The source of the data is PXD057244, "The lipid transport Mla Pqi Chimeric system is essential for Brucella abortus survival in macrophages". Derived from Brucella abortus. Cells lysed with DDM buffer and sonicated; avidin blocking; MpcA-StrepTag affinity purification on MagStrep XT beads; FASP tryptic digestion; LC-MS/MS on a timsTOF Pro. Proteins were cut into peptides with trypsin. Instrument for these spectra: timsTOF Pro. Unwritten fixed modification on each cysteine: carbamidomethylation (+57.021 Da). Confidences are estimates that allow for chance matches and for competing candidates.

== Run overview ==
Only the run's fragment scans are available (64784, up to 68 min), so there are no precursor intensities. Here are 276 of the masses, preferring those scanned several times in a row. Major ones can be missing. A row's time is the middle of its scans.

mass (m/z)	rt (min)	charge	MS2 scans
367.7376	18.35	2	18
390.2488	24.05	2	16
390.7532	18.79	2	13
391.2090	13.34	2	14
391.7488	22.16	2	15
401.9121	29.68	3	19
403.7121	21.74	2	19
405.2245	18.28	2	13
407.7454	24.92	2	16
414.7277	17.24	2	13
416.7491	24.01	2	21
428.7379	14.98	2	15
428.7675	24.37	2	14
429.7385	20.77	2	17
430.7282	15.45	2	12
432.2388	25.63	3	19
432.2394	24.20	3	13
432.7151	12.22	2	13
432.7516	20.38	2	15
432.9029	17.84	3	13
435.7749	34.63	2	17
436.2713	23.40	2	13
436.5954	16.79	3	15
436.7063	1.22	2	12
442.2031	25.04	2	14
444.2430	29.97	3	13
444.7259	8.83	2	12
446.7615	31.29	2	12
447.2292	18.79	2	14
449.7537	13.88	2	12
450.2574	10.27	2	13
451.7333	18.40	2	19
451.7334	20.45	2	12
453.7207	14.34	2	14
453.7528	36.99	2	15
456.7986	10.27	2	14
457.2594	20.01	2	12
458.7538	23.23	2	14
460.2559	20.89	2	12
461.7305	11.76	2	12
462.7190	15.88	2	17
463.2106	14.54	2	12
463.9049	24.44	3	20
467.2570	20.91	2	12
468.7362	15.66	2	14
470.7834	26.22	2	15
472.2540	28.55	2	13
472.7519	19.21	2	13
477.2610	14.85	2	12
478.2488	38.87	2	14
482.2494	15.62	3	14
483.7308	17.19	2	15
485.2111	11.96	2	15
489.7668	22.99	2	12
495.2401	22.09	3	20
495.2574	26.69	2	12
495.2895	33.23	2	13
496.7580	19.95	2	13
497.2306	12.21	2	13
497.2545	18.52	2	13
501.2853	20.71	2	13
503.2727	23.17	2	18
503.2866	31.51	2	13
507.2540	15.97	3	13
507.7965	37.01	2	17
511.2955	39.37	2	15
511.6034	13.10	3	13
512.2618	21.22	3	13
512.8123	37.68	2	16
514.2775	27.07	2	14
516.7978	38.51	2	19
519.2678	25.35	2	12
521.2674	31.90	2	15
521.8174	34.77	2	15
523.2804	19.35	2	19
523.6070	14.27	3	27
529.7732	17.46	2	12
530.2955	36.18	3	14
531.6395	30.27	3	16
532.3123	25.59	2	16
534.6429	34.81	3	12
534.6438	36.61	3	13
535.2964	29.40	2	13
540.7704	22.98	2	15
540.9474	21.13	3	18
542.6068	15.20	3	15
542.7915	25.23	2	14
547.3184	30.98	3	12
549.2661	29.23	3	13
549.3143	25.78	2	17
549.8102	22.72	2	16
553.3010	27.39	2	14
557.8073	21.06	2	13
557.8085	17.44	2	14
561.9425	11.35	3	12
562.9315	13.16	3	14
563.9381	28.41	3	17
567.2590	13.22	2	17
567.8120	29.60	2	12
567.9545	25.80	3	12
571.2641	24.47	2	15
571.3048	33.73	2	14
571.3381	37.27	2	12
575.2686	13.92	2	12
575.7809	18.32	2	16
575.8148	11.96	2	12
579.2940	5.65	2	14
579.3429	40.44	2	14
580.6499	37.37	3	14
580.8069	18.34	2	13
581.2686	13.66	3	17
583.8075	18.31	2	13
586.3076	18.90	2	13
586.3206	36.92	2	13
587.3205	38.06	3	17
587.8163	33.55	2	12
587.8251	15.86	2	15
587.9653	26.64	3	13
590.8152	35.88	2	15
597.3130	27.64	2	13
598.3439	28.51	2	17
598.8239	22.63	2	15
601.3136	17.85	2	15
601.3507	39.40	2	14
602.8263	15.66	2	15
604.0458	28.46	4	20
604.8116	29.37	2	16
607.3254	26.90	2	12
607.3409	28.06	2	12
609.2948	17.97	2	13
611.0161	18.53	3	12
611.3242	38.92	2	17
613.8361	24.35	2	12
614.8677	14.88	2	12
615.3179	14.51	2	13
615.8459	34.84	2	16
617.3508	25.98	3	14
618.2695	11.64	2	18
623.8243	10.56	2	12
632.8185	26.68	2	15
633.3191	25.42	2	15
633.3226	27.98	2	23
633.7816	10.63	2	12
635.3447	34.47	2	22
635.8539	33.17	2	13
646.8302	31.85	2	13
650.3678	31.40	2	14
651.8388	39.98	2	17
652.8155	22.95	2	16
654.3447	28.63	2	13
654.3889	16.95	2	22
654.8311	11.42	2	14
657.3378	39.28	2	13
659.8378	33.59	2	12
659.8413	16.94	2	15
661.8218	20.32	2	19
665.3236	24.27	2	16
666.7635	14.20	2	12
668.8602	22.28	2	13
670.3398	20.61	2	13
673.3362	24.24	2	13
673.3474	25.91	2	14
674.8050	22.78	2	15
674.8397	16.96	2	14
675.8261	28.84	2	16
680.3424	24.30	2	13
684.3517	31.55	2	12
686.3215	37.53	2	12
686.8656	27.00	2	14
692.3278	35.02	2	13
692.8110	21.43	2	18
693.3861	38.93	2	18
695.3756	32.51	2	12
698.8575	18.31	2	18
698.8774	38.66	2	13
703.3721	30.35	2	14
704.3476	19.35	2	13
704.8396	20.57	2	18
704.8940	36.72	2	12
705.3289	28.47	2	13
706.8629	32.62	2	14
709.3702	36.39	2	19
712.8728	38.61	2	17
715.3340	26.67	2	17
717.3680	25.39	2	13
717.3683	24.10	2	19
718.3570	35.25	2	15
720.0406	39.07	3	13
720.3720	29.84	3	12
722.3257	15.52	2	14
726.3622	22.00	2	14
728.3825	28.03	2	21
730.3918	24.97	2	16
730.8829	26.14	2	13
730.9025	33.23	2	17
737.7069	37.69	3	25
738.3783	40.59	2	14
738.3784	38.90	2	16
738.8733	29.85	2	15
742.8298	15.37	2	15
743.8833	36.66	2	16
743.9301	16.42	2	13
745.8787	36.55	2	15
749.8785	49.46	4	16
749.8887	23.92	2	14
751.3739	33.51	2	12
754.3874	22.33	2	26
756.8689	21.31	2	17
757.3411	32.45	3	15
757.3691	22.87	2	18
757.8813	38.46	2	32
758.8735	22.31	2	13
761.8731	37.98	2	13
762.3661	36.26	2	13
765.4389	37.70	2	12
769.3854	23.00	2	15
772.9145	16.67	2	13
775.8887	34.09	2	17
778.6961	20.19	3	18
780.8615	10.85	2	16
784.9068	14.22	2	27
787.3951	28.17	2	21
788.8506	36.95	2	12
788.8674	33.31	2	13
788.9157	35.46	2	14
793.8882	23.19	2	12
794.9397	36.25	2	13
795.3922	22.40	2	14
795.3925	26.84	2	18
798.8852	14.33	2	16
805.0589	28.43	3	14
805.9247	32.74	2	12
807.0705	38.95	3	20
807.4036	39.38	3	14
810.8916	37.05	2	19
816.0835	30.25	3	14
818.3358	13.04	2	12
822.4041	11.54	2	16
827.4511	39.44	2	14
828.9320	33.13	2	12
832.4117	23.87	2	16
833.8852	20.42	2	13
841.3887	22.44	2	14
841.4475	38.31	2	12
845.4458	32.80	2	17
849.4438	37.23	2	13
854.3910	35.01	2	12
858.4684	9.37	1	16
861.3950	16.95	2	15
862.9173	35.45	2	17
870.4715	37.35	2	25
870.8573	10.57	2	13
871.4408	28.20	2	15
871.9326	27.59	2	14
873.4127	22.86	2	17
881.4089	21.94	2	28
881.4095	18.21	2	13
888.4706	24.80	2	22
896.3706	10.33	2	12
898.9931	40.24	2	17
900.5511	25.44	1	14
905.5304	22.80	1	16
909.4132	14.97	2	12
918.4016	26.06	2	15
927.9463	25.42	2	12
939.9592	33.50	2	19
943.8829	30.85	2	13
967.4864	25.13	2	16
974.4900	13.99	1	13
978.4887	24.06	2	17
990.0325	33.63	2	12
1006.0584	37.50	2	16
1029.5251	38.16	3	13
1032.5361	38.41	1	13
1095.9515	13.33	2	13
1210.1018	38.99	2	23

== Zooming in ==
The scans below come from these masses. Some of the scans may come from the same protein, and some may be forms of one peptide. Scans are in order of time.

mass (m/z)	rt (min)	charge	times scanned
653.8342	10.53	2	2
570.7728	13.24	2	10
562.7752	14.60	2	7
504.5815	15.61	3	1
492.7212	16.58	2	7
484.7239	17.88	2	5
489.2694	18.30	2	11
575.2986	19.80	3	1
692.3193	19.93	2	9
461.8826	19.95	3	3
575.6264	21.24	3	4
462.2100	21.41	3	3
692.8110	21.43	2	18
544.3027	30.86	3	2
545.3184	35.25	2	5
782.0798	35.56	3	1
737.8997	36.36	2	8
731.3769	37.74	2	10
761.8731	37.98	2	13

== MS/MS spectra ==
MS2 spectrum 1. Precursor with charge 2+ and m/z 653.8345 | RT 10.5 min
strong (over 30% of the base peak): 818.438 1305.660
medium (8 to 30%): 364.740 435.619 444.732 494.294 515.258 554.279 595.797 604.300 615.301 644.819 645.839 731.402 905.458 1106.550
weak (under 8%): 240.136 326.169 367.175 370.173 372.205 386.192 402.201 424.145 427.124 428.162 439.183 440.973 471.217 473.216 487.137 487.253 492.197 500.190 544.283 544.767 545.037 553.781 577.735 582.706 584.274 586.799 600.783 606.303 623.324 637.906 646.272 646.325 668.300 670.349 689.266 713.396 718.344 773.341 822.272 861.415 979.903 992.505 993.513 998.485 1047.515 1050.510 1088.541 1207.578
Candidate peptides: {"VTGGSSSGSAAAVAGK": "probable"}
From: Amidase domain-containing protein (BruAb2_0098, Q579Y5)
Annotation:
818.438 y10
731.402 y9
1106.550 y14
595.797 y15-NH3^2
604.300 y15^2
644.819 parent-H2O^2
444.732 y11-NH3^2
905.458 y11
544.767 y14-H2O^2
553.781 y14^2
773.341 b10-H2O
713.396 y9-H2O
992.505 y12
471.217 b6-H2O
240.136 b3-H2O
1207.578 y15
402.201 b5
1088.541 y14-H2O

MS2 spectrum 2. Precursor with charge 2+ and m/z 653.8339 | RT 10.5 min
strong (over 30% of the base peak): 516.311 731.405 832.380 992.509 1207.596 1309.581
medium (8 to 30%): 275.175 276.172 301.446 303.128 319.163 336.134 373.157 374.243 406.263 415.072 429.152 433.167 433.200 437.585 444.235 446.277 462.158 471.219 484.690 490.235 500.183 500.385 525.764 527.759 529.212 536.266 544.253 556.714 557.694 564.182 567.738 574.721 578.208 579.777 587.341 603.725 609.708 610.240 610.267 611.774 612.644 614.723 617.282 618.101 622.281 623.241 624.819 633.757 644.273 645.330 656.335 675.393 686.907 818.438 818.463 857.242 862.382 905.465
The same precursor as scan 1 and at about the same time. Recurring here: scan 1's y9, y10, y11, y12 and y15.
Candidate peptides: {"VTGGSSSGSAAAVAGK": "secure"}
From: Amidase domain-containing protein (BruAb2_0098, Q579Y5)
Annotation:
1207.596 y15
731.405 y9
516.311 y6
992.509 y12
645.330 parent-NH3^2
905.465 y11
471.219 b6-H2O
374.243 y4
862.382 b11
303.128 internal TGGS
275.175 y3
587.341 y7
444.235 y11-H2O^2
818.438 y10

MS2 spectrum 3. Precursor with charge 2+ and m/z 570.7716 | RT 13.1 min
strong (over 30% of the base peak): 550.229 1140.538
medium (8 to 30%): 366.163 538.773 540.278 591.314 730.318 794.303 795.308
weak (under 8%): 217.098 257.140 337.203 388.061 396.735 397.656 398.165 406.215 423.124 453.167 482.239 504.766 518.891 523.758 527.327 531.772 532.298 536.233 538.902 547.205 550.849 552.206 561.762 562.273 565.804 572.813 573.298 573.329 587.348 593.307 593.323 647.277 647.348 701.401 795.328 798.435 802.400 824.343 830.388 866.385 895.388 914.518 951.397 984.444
Candidate peptides: {"RYDDPM[+15.9949]VTK": "secure"}
From: Chaperone protein DnaK (dnaK, Q57AD7)
Annotation:
1140.538 parent
550.229 b4
591.314 y5
538.773 parent-CH4SO^2
794.303 b6
397.656 b6^2
647.277 b5
561.762 parent-H2O^2
984.444 y8
573.298 y5-H2O

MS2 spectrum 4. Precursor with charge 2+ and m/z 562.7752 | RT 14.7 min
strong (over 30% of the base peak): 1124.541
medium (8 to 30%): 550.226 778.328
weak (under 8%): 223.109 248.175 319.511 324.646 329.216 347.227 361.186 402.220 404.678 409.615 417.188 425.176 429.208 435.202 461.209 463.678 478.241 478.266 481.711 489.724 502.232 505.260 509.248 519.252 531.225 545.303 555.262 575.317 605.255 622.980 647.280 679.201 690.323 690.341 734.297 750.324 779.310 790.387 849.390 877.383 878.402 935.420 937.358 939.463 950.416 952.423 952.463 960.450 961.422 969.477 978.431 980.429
Relative to scan 3, the neutral mass is about 15.99 Da lighter. The peaks in common include scan 3's b4 and b5. Moved by the same mass: that scan's b6 to 778.328, y5 to 575.317.
Candidate peptides: {"RYDDPMVTK": "secure"}
From: Chaperone protein DnaK (dnaK, Q57AD7)
Annotation:
1124.541 parent
550.226 b4
778.328 b6
647.280 b5
849.390 a7
435.202 b3
575.317 y5
690.341 y6
877.383 b7
329.216 y3-H2O
347.227 y3
961.422 b8-NH3
489.724 b8^2
417.188 b3-H2O
478.266 y4
950.416 y8-H2O
978.431 b8
750.324 a6

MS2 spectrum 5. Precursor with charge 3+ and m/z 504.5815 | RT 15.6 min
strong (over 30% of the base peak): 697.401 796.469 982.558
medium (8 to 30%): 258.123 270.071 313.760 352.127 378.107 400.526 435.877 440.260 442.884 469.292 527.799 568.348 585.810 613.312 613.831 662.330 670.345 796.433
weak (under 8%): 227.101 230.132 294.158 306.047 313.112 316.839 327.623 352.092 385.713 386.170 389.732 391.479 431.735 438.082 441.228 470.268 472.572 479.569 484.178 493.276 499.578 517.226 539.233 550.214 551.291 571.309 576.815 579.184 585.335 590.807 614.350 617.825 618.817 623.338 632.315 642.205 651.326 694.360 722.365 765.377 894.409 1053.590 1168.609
Candidate peptides: {"GDNGDAWVEVHGKK": "secure"}
From: Chaperone protein DnaK (dnaK, Q57AD7)
Annotation:
796.469 y7
697.401 y6
982.558 y8
670.345 y12^2
469.292 y4
613.312 y11^2
258.123 internal AW
270.071 b3-NH3
568.348 y5
294.158 internal VHG
1168.609 y10
1053.590 y9
389.732 y7-H2O^2

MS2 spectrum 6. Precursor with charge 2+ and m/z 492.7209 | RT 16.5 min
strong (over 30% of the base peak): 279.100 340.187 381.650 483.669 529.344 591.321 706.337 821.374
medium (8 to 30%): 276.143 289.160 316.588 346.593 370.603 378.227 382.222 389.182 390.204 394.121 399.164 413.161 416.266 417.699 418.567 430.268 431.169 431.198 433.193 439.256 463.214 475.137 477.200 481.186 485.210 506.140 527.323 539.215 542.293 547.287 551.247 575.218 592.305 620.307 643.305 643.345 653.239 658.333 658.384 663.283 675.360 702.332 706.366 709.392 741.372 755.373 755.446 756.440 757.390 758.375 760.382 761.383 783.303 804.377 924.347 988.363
Candidate peptides: {"YDDPM[+15.9949]VTK": "probable"}
From: Chaperone protein DnaK (dnaK, Q57AD7)
Annotation:
591.321 y5
821.374 y7
706.337 y6
279.100 b2
394.121 b3
527.323 y5-CH4SO
430.268 y4-CH4SO

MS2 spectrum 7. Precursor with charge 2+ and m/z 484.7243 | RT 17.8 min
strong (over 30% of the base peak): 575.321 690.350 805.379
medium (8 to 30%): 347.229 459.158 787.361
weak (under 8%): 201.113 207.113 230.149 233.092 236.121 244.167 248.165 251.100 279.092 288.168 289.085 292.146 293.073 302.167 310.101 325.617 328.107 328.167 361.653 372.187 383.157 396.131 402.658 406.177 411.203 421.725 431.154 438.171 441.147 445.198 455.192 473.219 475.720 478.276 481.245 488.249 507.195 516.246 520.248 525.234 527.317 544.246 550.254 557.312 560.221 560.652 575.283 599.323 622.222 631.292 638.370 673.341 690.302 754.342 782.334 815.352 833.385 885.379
Compared with scan 6, the neutral mass is about 15.99 Da lighter. Recurring here: that scan's b2. Shifted by that mass: scan 6's y5 to 575.321, y6 to 690.350, y7 to 805.379.
Candidate peptides: {"YDDPMVTK": "secure"}
From: Chaperone protein DnaK (dnaK, Q57AD7)
Annotation:
575.321 y5
805.379 y7
690.350 y6
787.361 y7-H2O
459.158 internal DDPM
347.229 y3
557.312 y5-H2O
248.165 y2
478.276 y4
622.222 b5
251.100 a2
475.720 parent-H2O^2
230.149 y2-H2O
279.092 b2
288.168 y5^2

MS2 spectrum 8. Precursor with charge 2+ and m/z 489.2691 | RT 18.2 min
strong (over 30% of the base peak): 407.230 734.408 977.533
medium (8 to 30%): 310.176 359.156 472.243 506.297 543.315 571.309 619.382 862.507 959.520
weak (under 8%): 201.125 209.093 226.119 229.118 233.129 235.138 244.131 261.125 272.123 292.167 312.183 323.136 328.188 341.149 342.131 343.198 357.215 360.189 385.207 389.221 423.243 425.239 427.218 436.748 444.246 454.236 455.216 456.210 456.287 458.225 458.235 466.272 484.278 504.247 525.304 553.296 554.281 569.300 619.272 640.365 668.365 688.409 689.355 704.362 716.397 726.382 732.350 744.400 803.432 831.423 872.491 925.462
Candidate peptides: {"DKDLVPYK": "secure"}
From: Chaperone protein DnaK (dnaK, Q57AD7)
Annotation:
407.230 y3
977.533 parent
734.408 y6
359.156 b3
571.309 b5
619.382 y5
862.507 y7
472.243 b4
506.297 y4
310.176 y2
543.315 a5
261.125 internal PY
444.246 a4
423.243 y7-NH3^2
553.296 b5-H2O
341.149 b3-H2O
831.423 b7
233.129 internal PY-CO
226.119 b2-H2O
716.397 y6-H2O
292.167 y2-H2O
389.221 y3-H2O
803.432 a7
455.216 b4-NH3
244.131 b2
454.236 b4-H2O
668.365 b6
342.131 b3-NH3
357.215 internal KDL
554.281 b5-NH3
425.239 internal DLVP
640.365 a6
328.188 internal DLV
201.125 internal DL-CO
360.189 internal VPY
229.118 internal DL

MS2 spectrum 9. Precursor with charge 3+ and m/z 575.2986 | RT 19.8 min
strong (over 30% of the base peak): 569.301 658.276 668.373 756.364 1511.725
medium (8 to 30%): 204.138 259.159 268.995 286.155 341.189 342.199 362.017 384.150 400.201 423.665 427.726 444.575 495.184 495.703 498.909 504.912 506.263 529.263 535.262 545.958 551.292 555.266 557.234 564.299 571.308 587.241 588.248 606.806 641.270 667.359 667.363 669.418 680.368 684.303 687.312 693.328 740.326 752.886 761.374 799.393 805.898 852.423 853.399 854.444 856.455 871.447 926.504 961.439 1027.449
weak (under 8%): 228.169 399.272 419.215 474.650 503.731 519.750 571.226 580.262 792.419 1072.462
Candidate peptides: {"IVKGDNGDAWVEVHGK": "secure"}
From: Chaperone protein DnaK (dnaK, Q57AD7)
Annotation:
668.373 y6
1511.725 y14
569.301 y5
756.364 y14^2
341.189 y3
854.444 y7
551.292 y5-H2O
799.393 b8
400.201 b8^2
204.138 y2
853.399 b9-NH3
852.423 b9-H2O
286.155 internal WV
805.898 y15^2
427.726 y7^2
419.215 y7-NH3^2
519.750 b10-H2O^2
228.169 internal VK

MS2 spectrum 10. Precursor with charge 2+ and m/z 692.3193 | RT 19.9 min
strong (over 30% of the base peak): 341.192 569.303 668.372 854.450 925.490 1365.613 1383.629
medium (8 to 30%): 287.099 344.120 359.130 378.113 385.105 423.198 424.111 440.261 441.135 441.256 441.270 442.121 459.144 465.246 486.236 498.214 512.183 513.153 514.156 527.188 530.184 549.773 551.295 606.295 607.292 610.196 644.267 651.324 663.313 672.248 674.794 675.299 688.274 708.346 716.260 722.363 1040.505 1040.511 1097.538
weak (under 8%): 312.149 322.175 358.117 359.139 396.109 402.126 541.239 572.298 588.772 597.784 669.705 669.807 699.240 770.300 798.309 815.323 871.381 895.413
Compared with scan 5, the neutral mass is about 128.10 Da lighter. Shifted by that mass: scan 5's y4 to 341.192 (y3 here), y5 to 440.261 (y4 here), y6 to 569.303 (y5 here), y7 to 668.372 (y6 here), y8 to 854.450 (y7 here).
Candidate peptides: {"GDNGDAWVEVHGK": "secure"}
From: Chaperone protein DnaK (dnaK, Q57AD7)
Annotation:
854.450 y7
1383.629 parent
668.372 y6
341.192 y3
925.490 y8
569.303 y5
442.121 b5-NH3
530.184 b6
440.261 y4
1097.538 y10
606.295 y11^2
716.260 b7
459.144 b5
551.295 y5-H2O
1040.511 y9
486.236 internal AWVE
287.099 b3
344.120 b4
423.198 internal EVHG
441.135 b5-H2O
513.153 b6-NH3
465.246 internal VEVH
402.126 internal DNGD
597.784 y11-NH3^2
815.323 b8
699.240 b7-NH3
798.309 b8-NH3

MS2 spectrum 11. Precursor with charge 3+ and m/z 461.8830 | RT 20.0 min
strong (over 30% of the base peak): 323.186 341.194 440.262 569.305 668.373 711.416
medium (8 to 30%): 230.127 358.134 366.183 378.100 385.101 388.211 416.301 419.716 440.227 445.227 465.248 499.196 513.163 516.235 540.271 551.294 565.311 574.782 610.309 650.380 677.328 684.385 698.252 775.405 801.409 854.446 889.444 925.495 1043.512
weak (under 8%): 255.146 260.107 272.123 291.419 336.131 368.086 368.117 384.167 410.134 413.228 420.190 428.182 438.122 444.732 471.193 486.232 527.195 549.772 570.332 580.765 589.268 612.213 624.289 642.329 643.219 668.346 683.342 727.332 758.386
Same neutral mass as scan 10, in a different charge state and at about the same time. Recurring here: that scan's y3, y4, y5, y6, y7 and y8.
Candidate peptides: {"GDNGDAWVEVHGK": "secure"}
From: Chaperone protein DnaK (dnaK, Q57AD7)
Annotation:
668.373 y6
569.305 y5
341.194 y3
440.262 y4
323.186 y3-H2O
551.294 y5-H2O
854.446 y7
465.248 internal VEVH
513.163 b6-NH3
698.252 b7-H2O
358.134 internal NGDA
540.271 y10-H2O^2
925.495 y8
486.232 internal AWVE

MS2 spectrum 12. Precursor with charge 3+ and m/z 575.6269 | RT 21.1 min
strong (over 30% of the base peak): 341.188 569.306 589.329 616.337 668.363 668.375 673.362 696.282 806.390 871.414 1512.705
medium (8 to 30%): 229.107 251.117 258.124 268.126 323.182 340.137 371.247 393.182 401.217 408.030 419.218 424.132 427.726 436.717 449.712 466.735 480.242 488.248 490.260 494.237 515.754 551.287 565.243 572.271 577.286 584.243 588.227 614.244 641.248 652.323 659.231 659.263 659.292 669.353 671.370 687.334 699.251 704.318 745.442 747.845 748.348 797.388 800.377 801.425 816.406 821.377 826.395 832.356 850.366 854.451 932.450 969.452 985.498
Compared with scan 9, this peptide measures about 0.98 Da heavier. Recurring here: scan 9's y3, y5, y6, y7 and y7^2. Moved by the same mass, divided by the ion's charge: that scan's b8 to 800.377, y14 to 1512.705, y15^2 to 806.390.
Candidate peptides: {"IVKGDN[+0.9840]GDAWVEVHGK": "favoured"}
From: Chaperone protein DnaK (dnaK, Q57AD7), if the peptide is right
Annotation:
668.375 y6
569.306 y5
1512.705 y14
341.188 y3
871.414 b9
806.390 y15^2
800.377 b8
854.451 y7
748.348 y14-NH3^2
419.218 y7-NH3^2
323.182 y3-H2O
427.726 y7^2
551.287 y5-H2O
797.388 y15-H2O^2
747.845 y14-H2O^2

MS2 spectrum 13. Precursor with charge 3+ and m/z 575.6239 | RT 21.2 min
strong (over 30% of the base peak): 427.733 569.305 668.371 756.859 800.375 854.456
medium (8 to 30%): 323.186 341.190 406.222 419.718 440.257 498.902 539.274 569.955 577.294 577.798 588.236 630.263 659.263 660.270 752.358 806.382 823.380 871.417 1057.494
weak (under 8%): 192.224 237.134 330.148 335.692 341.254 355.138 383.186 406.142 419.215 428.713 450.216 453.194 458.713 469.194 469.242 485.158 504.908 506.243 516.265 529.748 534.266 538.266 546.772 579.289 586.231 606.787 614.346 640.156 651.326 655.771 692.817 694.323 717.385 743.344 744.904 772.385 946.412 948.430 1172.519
Relative to scan 9, the neutral mass is about 0.98 Da heavier. The peaks in common include that scan's y3, y5, y6, y7 and y7^2. Moved by the same mass, divided by the ion's charge: scan 9's b8 to 800.375, y14^2 to 756.859, y15^2 to 806.382.
Candidate peptides: {"IVKGDN[+0.9840]GDAWVEVHGK": "probable"}
From: Chaperone protein DnaK (dnaK, Q57AD7)
Annotation:
668.371 y6
569.305 y5
854.456 y7
800.375 b8
427.733 y7^2
756.859 y14^2
871.417 b9
341.190 y3
1057.494 b10
440.257 y4
752.358 b14-H2O^2
806.382 y15^2
569.955 parent-NH3^3
692.817 y13^2
504.908 y14^3
772.385 a8
341.254 b3
606.787 y11^2
419.215 y7-NH3^2
237.134 internal VH

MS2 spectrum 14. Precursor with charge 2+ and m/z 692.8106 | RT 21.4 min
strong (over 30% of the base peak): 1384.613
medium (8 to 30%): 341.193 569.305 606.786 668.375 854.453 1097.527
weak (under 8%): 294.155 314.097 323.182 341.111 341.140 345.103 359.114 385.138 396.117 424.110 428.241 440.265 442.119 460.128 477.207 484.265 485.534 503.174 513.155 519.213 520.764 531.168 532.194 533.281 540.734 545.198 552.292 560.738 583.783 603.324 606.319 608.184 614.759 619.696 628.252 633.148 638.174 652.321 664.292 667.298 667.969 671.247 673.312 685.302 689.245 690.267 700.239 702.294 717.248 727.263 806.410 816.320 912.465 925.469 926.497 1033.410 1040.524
Against scan 11, this peptide measures about 0.98 Da heavier. The peaks in common include that scan's y3, y4, y5, y6 and y7.
Candidate peptides: {"GDN[+0.9840]GDAWVEVHGK": "secure"}
From: Chaperone protein DnaK (dnaK, Q57AD7)
Annotation:
1384.613 parent
668.375 y6
569.305 y5
606.786 y11^2
854.453 y7
341.193 y3
1097.527 y10
816.320 b8
531.168 b6
440.265 y4
717.248 b7
520.764 y9^2
513.155 b6-H2O
664.292 y12^2
503.174 a6
1040.524 y9
323.182 y3-H2O
442.119 b5-H2O
294.155 internal VHG
460.128 b5
345.103 b4

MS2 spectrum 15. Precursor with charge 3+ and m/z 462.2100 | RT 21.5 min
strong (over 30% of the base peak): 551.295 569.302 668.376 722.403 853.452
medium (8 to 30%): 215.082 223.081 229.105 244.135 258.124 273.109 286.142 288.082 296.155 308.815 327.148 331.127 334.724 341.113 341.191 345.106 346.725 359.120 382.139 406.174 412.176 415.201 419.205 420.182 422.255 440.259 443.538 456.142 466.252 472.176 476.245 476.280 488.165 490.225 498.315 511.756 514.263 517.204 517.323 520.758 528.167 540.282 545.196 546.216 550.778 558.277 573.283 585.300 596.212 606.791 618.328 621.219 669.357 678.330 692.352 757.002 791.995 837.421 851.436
Same neutral mass as scan 14, in a different charge state and at about the same time. Shared peaks include scan 14's b4, y3, y4, y5, y6, y9^2 and y11^2.
Candidate peptides: {"GDN[+0.9840]GDAWVEVHGK": "probable"}
From: Chaperone protein DnaK (dnaK, Q57AD7)
Annotation:
569.302 y5
668.376 y6
551.295 y5-H2O
341.191 y3
288.082 b3
359.120 internal N[+0.9840]GDA
511.756 y9-H2O^2
440.259 y4
837.421 y7-NH3
345.106 b4
520.758 y9^2
514.263 internal WVEV
606.791 y11^2

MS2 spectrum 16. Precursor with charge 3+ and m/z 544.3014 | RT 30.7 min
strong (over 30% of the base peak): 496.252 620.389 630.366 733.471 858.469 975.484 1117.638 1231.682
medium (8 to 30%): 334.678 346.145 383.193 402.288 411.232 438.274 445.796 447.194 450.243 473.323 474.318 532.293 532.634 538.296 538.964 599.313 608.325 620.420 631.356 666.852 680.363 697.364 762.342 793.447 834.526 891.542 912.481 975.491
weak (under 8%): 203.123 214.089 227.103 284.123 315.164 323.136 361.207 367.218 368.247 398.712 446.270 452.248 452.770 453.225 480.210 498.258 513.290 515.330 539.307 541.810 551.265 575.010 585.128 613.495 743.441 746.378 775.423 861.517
Candidate peptides: {"QAVTNPEGTLFAVKR": "secure"}
From: Chaperone protein DnaK (dnaK, Q57AD7)
Annotation:
1117.638 y10
620.389 y5
496.252 b5-H2O
1231.682 y11
733.471 y6
891.542 y8
473.323 y4
402.288 y3
834.526 y7
383.193 b4-NH3
538.296 parent-H2O^3
284.123 internal PEG
498.258 internal PEGTL
446.270 y8^2
315.164 internal VTN

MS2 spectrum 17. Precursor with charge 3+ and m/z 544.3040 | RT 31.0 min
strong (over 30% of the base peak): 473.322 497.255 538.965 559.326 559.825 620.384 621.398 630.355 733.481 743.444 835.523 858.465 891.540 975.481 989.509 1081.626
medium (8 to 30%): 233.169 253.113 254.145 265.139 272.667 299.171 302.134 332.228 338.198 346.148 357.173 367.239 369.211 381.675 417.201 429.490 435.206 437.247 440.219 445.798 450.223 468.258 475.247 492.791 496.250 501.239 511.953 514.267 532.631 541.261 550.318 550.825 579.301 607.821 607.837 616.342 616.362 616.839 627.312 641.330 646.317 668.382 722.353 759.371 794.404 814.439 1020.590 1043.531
Same precursor as scan 16 and at about the same time. The peaks in common include that scan's y4, y5, y6 and y8.
Candidate peptides: {"QAVTNPEGTLFAVKR": "secure"}
From: Chaperone protein DnaK (dnaK, Q57AD7)
Annotation:
891.540 y8
559.326 y10^2
620.384 y5
473.322 y4
733.481 y6
722.353 b7-H2O
1020.590 y9
616.839 y11^2 iso1
616.342 y11^2
496.250 b5-H2O
550.318 y10-H2O^2
299.171 b3
607.837 y11-NH3^2
367.239 y6^2
514.267 b5
Probable second peptide in the scan: VMDLSPTGIR/2 at m/z 544.79, with y6 630.355, y7 743.444, y8 858.465, y9 989.509

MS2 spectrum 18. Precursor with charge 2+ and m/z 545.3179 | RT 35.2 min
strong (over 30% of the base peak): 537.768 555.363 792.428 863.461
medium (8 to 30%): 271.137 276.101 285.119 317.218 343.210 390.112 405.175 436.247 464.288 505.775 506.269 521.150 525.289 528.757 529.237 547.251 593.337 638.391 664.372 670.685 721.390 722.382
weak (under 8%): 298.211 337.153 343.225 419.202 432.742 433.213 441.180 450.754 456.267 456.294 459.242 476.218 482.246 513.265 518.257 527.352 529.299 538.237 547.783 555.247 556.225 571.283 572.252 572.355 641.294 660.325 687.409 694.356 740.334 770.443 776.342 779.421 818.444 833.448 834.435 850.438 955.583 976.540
Candidate peptides: {"LLAAGAEFIGK": "secure"}
From: Amidase domain-containing protein (BruAb2_0098, Q579Y5)
Annotation:
863.461 y9
792.428 y8
464.288 y4
721.390 y7
405.175 internal GAEF
317.218 y3
593.337 y5
664.372 y6
976.540 y10
298.211 b3

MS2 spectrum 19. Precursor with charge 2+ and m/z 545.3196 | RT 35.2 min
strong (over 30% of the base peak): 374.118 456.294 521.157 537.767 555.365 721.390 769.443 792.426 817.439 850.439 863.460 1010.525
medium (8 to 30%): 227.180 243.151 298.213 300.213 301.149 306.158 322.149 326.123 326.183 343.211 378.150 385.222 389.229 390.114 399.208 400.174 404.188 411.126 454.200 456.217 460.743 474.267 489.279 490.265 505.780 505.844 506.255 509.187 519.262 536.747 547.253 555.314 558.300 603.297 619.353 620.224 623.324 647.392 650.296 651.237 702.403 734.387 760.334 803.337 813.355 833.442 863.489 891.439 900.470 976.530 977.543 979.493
Same precursor as scan 18 and at about the same time. Shared peaks include that scan's b3, y7, y8, y9 and y10.
Candidate peptides: {"LLAAGAEFIGK": "probable"}
From: Amidase domain-containing protein (BruAb2_0098, Q579Y5)
Annotation:
721.390 y7
863.460 y9
792.426 y8
298.213 b3
227.180 b2
976.530 y10

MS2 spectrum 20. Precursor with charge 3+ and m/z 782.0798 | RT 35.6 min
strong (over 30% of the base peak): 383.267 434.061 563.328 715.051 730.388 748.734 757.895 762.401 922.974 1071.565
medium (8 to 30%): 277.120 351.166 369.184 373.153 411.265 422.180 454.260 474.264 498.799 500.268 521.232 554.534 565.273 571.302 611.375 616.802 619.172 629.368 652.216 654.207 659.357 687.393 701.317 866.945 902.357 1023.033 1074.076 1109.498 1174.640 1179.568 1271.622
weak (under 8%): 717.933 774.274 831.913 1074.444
Candidate peptides: {"TTPSIIAFTDGDERLAGQPAKR": "uncertain"}
From: Chaperone protein DnaK (dnaK, Q57AD7), if the peptide is right
Annotation:
922.974 y17^2
563.328 y10^2
1071.565 y20^2
498.799 y9^2
1023.033 y19^2
369.184 b4-H2O
500.268 b5

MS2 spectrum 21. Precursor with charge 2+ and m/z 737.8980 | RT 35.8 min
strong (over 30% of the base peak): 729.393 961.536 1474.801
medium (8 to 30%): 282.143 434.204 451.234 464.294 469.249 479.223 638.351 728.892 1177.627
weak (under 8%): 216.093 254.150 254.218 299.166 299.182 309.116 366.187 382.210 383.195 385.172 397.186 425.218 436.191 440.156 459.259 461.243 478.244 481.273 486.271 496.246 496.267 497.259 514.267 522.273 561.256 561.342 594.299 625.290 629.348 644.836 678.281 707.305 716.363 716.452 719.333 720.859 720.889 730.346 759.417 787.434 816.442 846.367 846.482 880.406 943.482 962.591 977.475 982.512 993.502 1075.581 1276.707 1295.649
Relative to scan 16, the neutral mass is about 156.10 Da lighter. Shifted by that mass: that scan's y5 to 464.294 (y4 here), y10 to 961.536 (y9 here), y11 to 1075.581 (y10 here).
Candidate peptides: {"QAVTNPEGTLFAVK": "probable"}
From: Chaperone protein DnaK (dnaK, Q57AD7)
Annotation:
961.536 y9
1474.801 parent
729.393 parent-NH3^2
728.892 parent-H2O^2
638.351 y12^2
464.294 y4
282.143 b3-NH3
629.348 y12-H2O^2
1075.581 y10
385.172 internal PEGT
382.210 b4-H2O
481.273 y9^2
993.502 b10-H2O
496.246 b5-H2O
846.482 y8-H2O
486.271 a5
880.406 b9-H2O
383.195 b4-NH3
514.267 b5

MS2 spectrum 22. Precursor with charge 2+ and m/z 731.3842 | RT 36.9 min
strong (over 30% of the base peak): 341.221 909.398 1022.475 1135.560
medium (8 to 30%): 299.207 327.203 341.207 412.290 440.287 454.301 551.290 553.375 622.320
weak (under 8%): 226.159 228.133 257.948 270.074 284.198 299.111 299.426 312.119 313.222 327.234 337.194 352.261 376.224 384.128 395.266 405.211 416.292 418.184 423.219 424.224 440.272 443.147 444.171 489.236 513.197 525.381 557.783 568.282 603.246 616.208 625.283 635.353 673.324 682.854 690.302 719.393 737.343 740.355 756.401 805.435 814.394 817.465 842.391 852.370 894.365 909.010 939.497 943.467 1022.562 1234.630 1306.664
Candidate peptides: {"VGAVLLGDDAQEFK": "secure"}
From: Amidase domain-containing protein (BruAb2_0098, Q579Y5)
Annotation:
909.398 y8
1022.475 y9
1135.560 y10
327.203 b4
299.207 a4
440.287 b5
412.290 a5
553.375 b6
551.290 y4
622.320 y5
284.198 internal AVL
228.133 b3
737.343 y6
852.370 y7
673.324 y13-NH3^2
423.219 y3
1234.630 y11
568.282 y10^2
444.171 internal DAQE
405.211 y3-H2O

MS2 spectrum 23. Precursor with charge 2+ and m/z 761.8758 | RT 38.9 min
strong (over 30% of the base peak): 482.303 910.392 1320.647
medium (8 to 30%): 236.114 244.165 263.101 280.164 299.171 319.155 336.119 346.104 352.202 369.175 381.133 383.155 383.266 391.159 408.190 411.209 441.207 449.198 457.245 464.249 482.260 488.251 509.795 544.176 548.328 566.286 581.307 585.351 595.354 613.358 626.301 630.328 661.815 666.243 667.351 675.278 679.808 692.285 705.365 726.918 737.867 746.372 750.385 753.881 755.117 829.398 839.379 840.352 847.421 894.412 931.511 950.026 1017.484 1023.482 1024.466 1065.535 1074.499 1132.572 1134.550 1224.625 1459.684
Candidate peptides: {"TTPSIIAFTDGDER": "probable"}
From: Chaperone protein DnaK (dnaK, Q57AD7)
Annotation:
1320.647 y12
910.392 y8
692.285 y6
482.260 b5-H2O
1023.482 y9
369.175 b4-H2O
613.358 b6

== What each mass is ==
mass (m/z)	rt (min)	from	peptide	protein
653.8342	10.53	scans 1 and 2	VTGGSSSGSAAAVAGK	Amidase domain-containing protein (Q579Y5)
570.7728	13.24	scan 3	RYDDPM[+15.9949]VTK	dnaK
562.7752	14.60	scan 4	RYDDPMVTK	dnaK
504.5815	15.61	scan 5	GDNGDAWVEVHGKK	dnaK
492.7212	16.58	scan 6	YDDPM[+15.9949]VTK	dnaK
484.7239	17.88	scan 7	YDDPMVTK	dnaK
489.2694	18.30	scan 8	DKDLVPYK	dnaK
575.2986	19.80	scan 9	IVKGDNGDAWVEVHGK	dnaK
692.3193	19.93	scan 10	GDNGDAWVEVHGK	dnaK
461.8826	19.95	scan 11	GDNGDAWVEVHGK	dnaK
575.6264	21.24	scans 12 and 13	IVKGDN[+0.9840]GDAWVEVHGK	dnaK
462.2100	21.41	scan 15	GDN[+0.9840]GDAWVEVHGK	dnaK
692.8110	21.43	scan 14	GDN[+0.9840]GDAWVEVHGK	dnaK
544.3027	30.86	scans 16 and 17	QAVTNPEGTLFAVKR	dnaK
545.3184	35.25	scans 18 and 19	LLAAGAEFIGK	Amidase domain-containing protein (Q579Y5)
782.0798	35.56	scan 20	TTPSIIAFTDGDERLAGQPAKR (uncertain)	dnaK, if the peptide is right
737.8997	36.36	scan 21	QAVTNPEGTLFAVK	dnaK
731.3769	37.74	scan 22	VGAVLLGDDAQEFK	Amidase domain-containing protein (Q579Y5)
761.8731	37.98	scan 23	TTPSIIAFTDGDER	dnaK

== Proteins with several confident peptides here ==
- Scans 1, 2, 18, 19 and 22: 3 peptides of Amidase domain-containing protein (BruAb2_0098, Q579Y5). These scans cover residues 68-78, 107-122 and 183-196 of its 401 residues.
- Scans 3, 4, 5, 6, 7, 8, 9, 10, 11, 13, 14, 15, 16, 17, 21 and 23: 9 peptides of Chaperone protein DnaK (dnaK, Q57AD7). These scans cover residues 35-48, 57-71 and 76-109 of its 637 residues. Scans 12 and 20 may belong here too.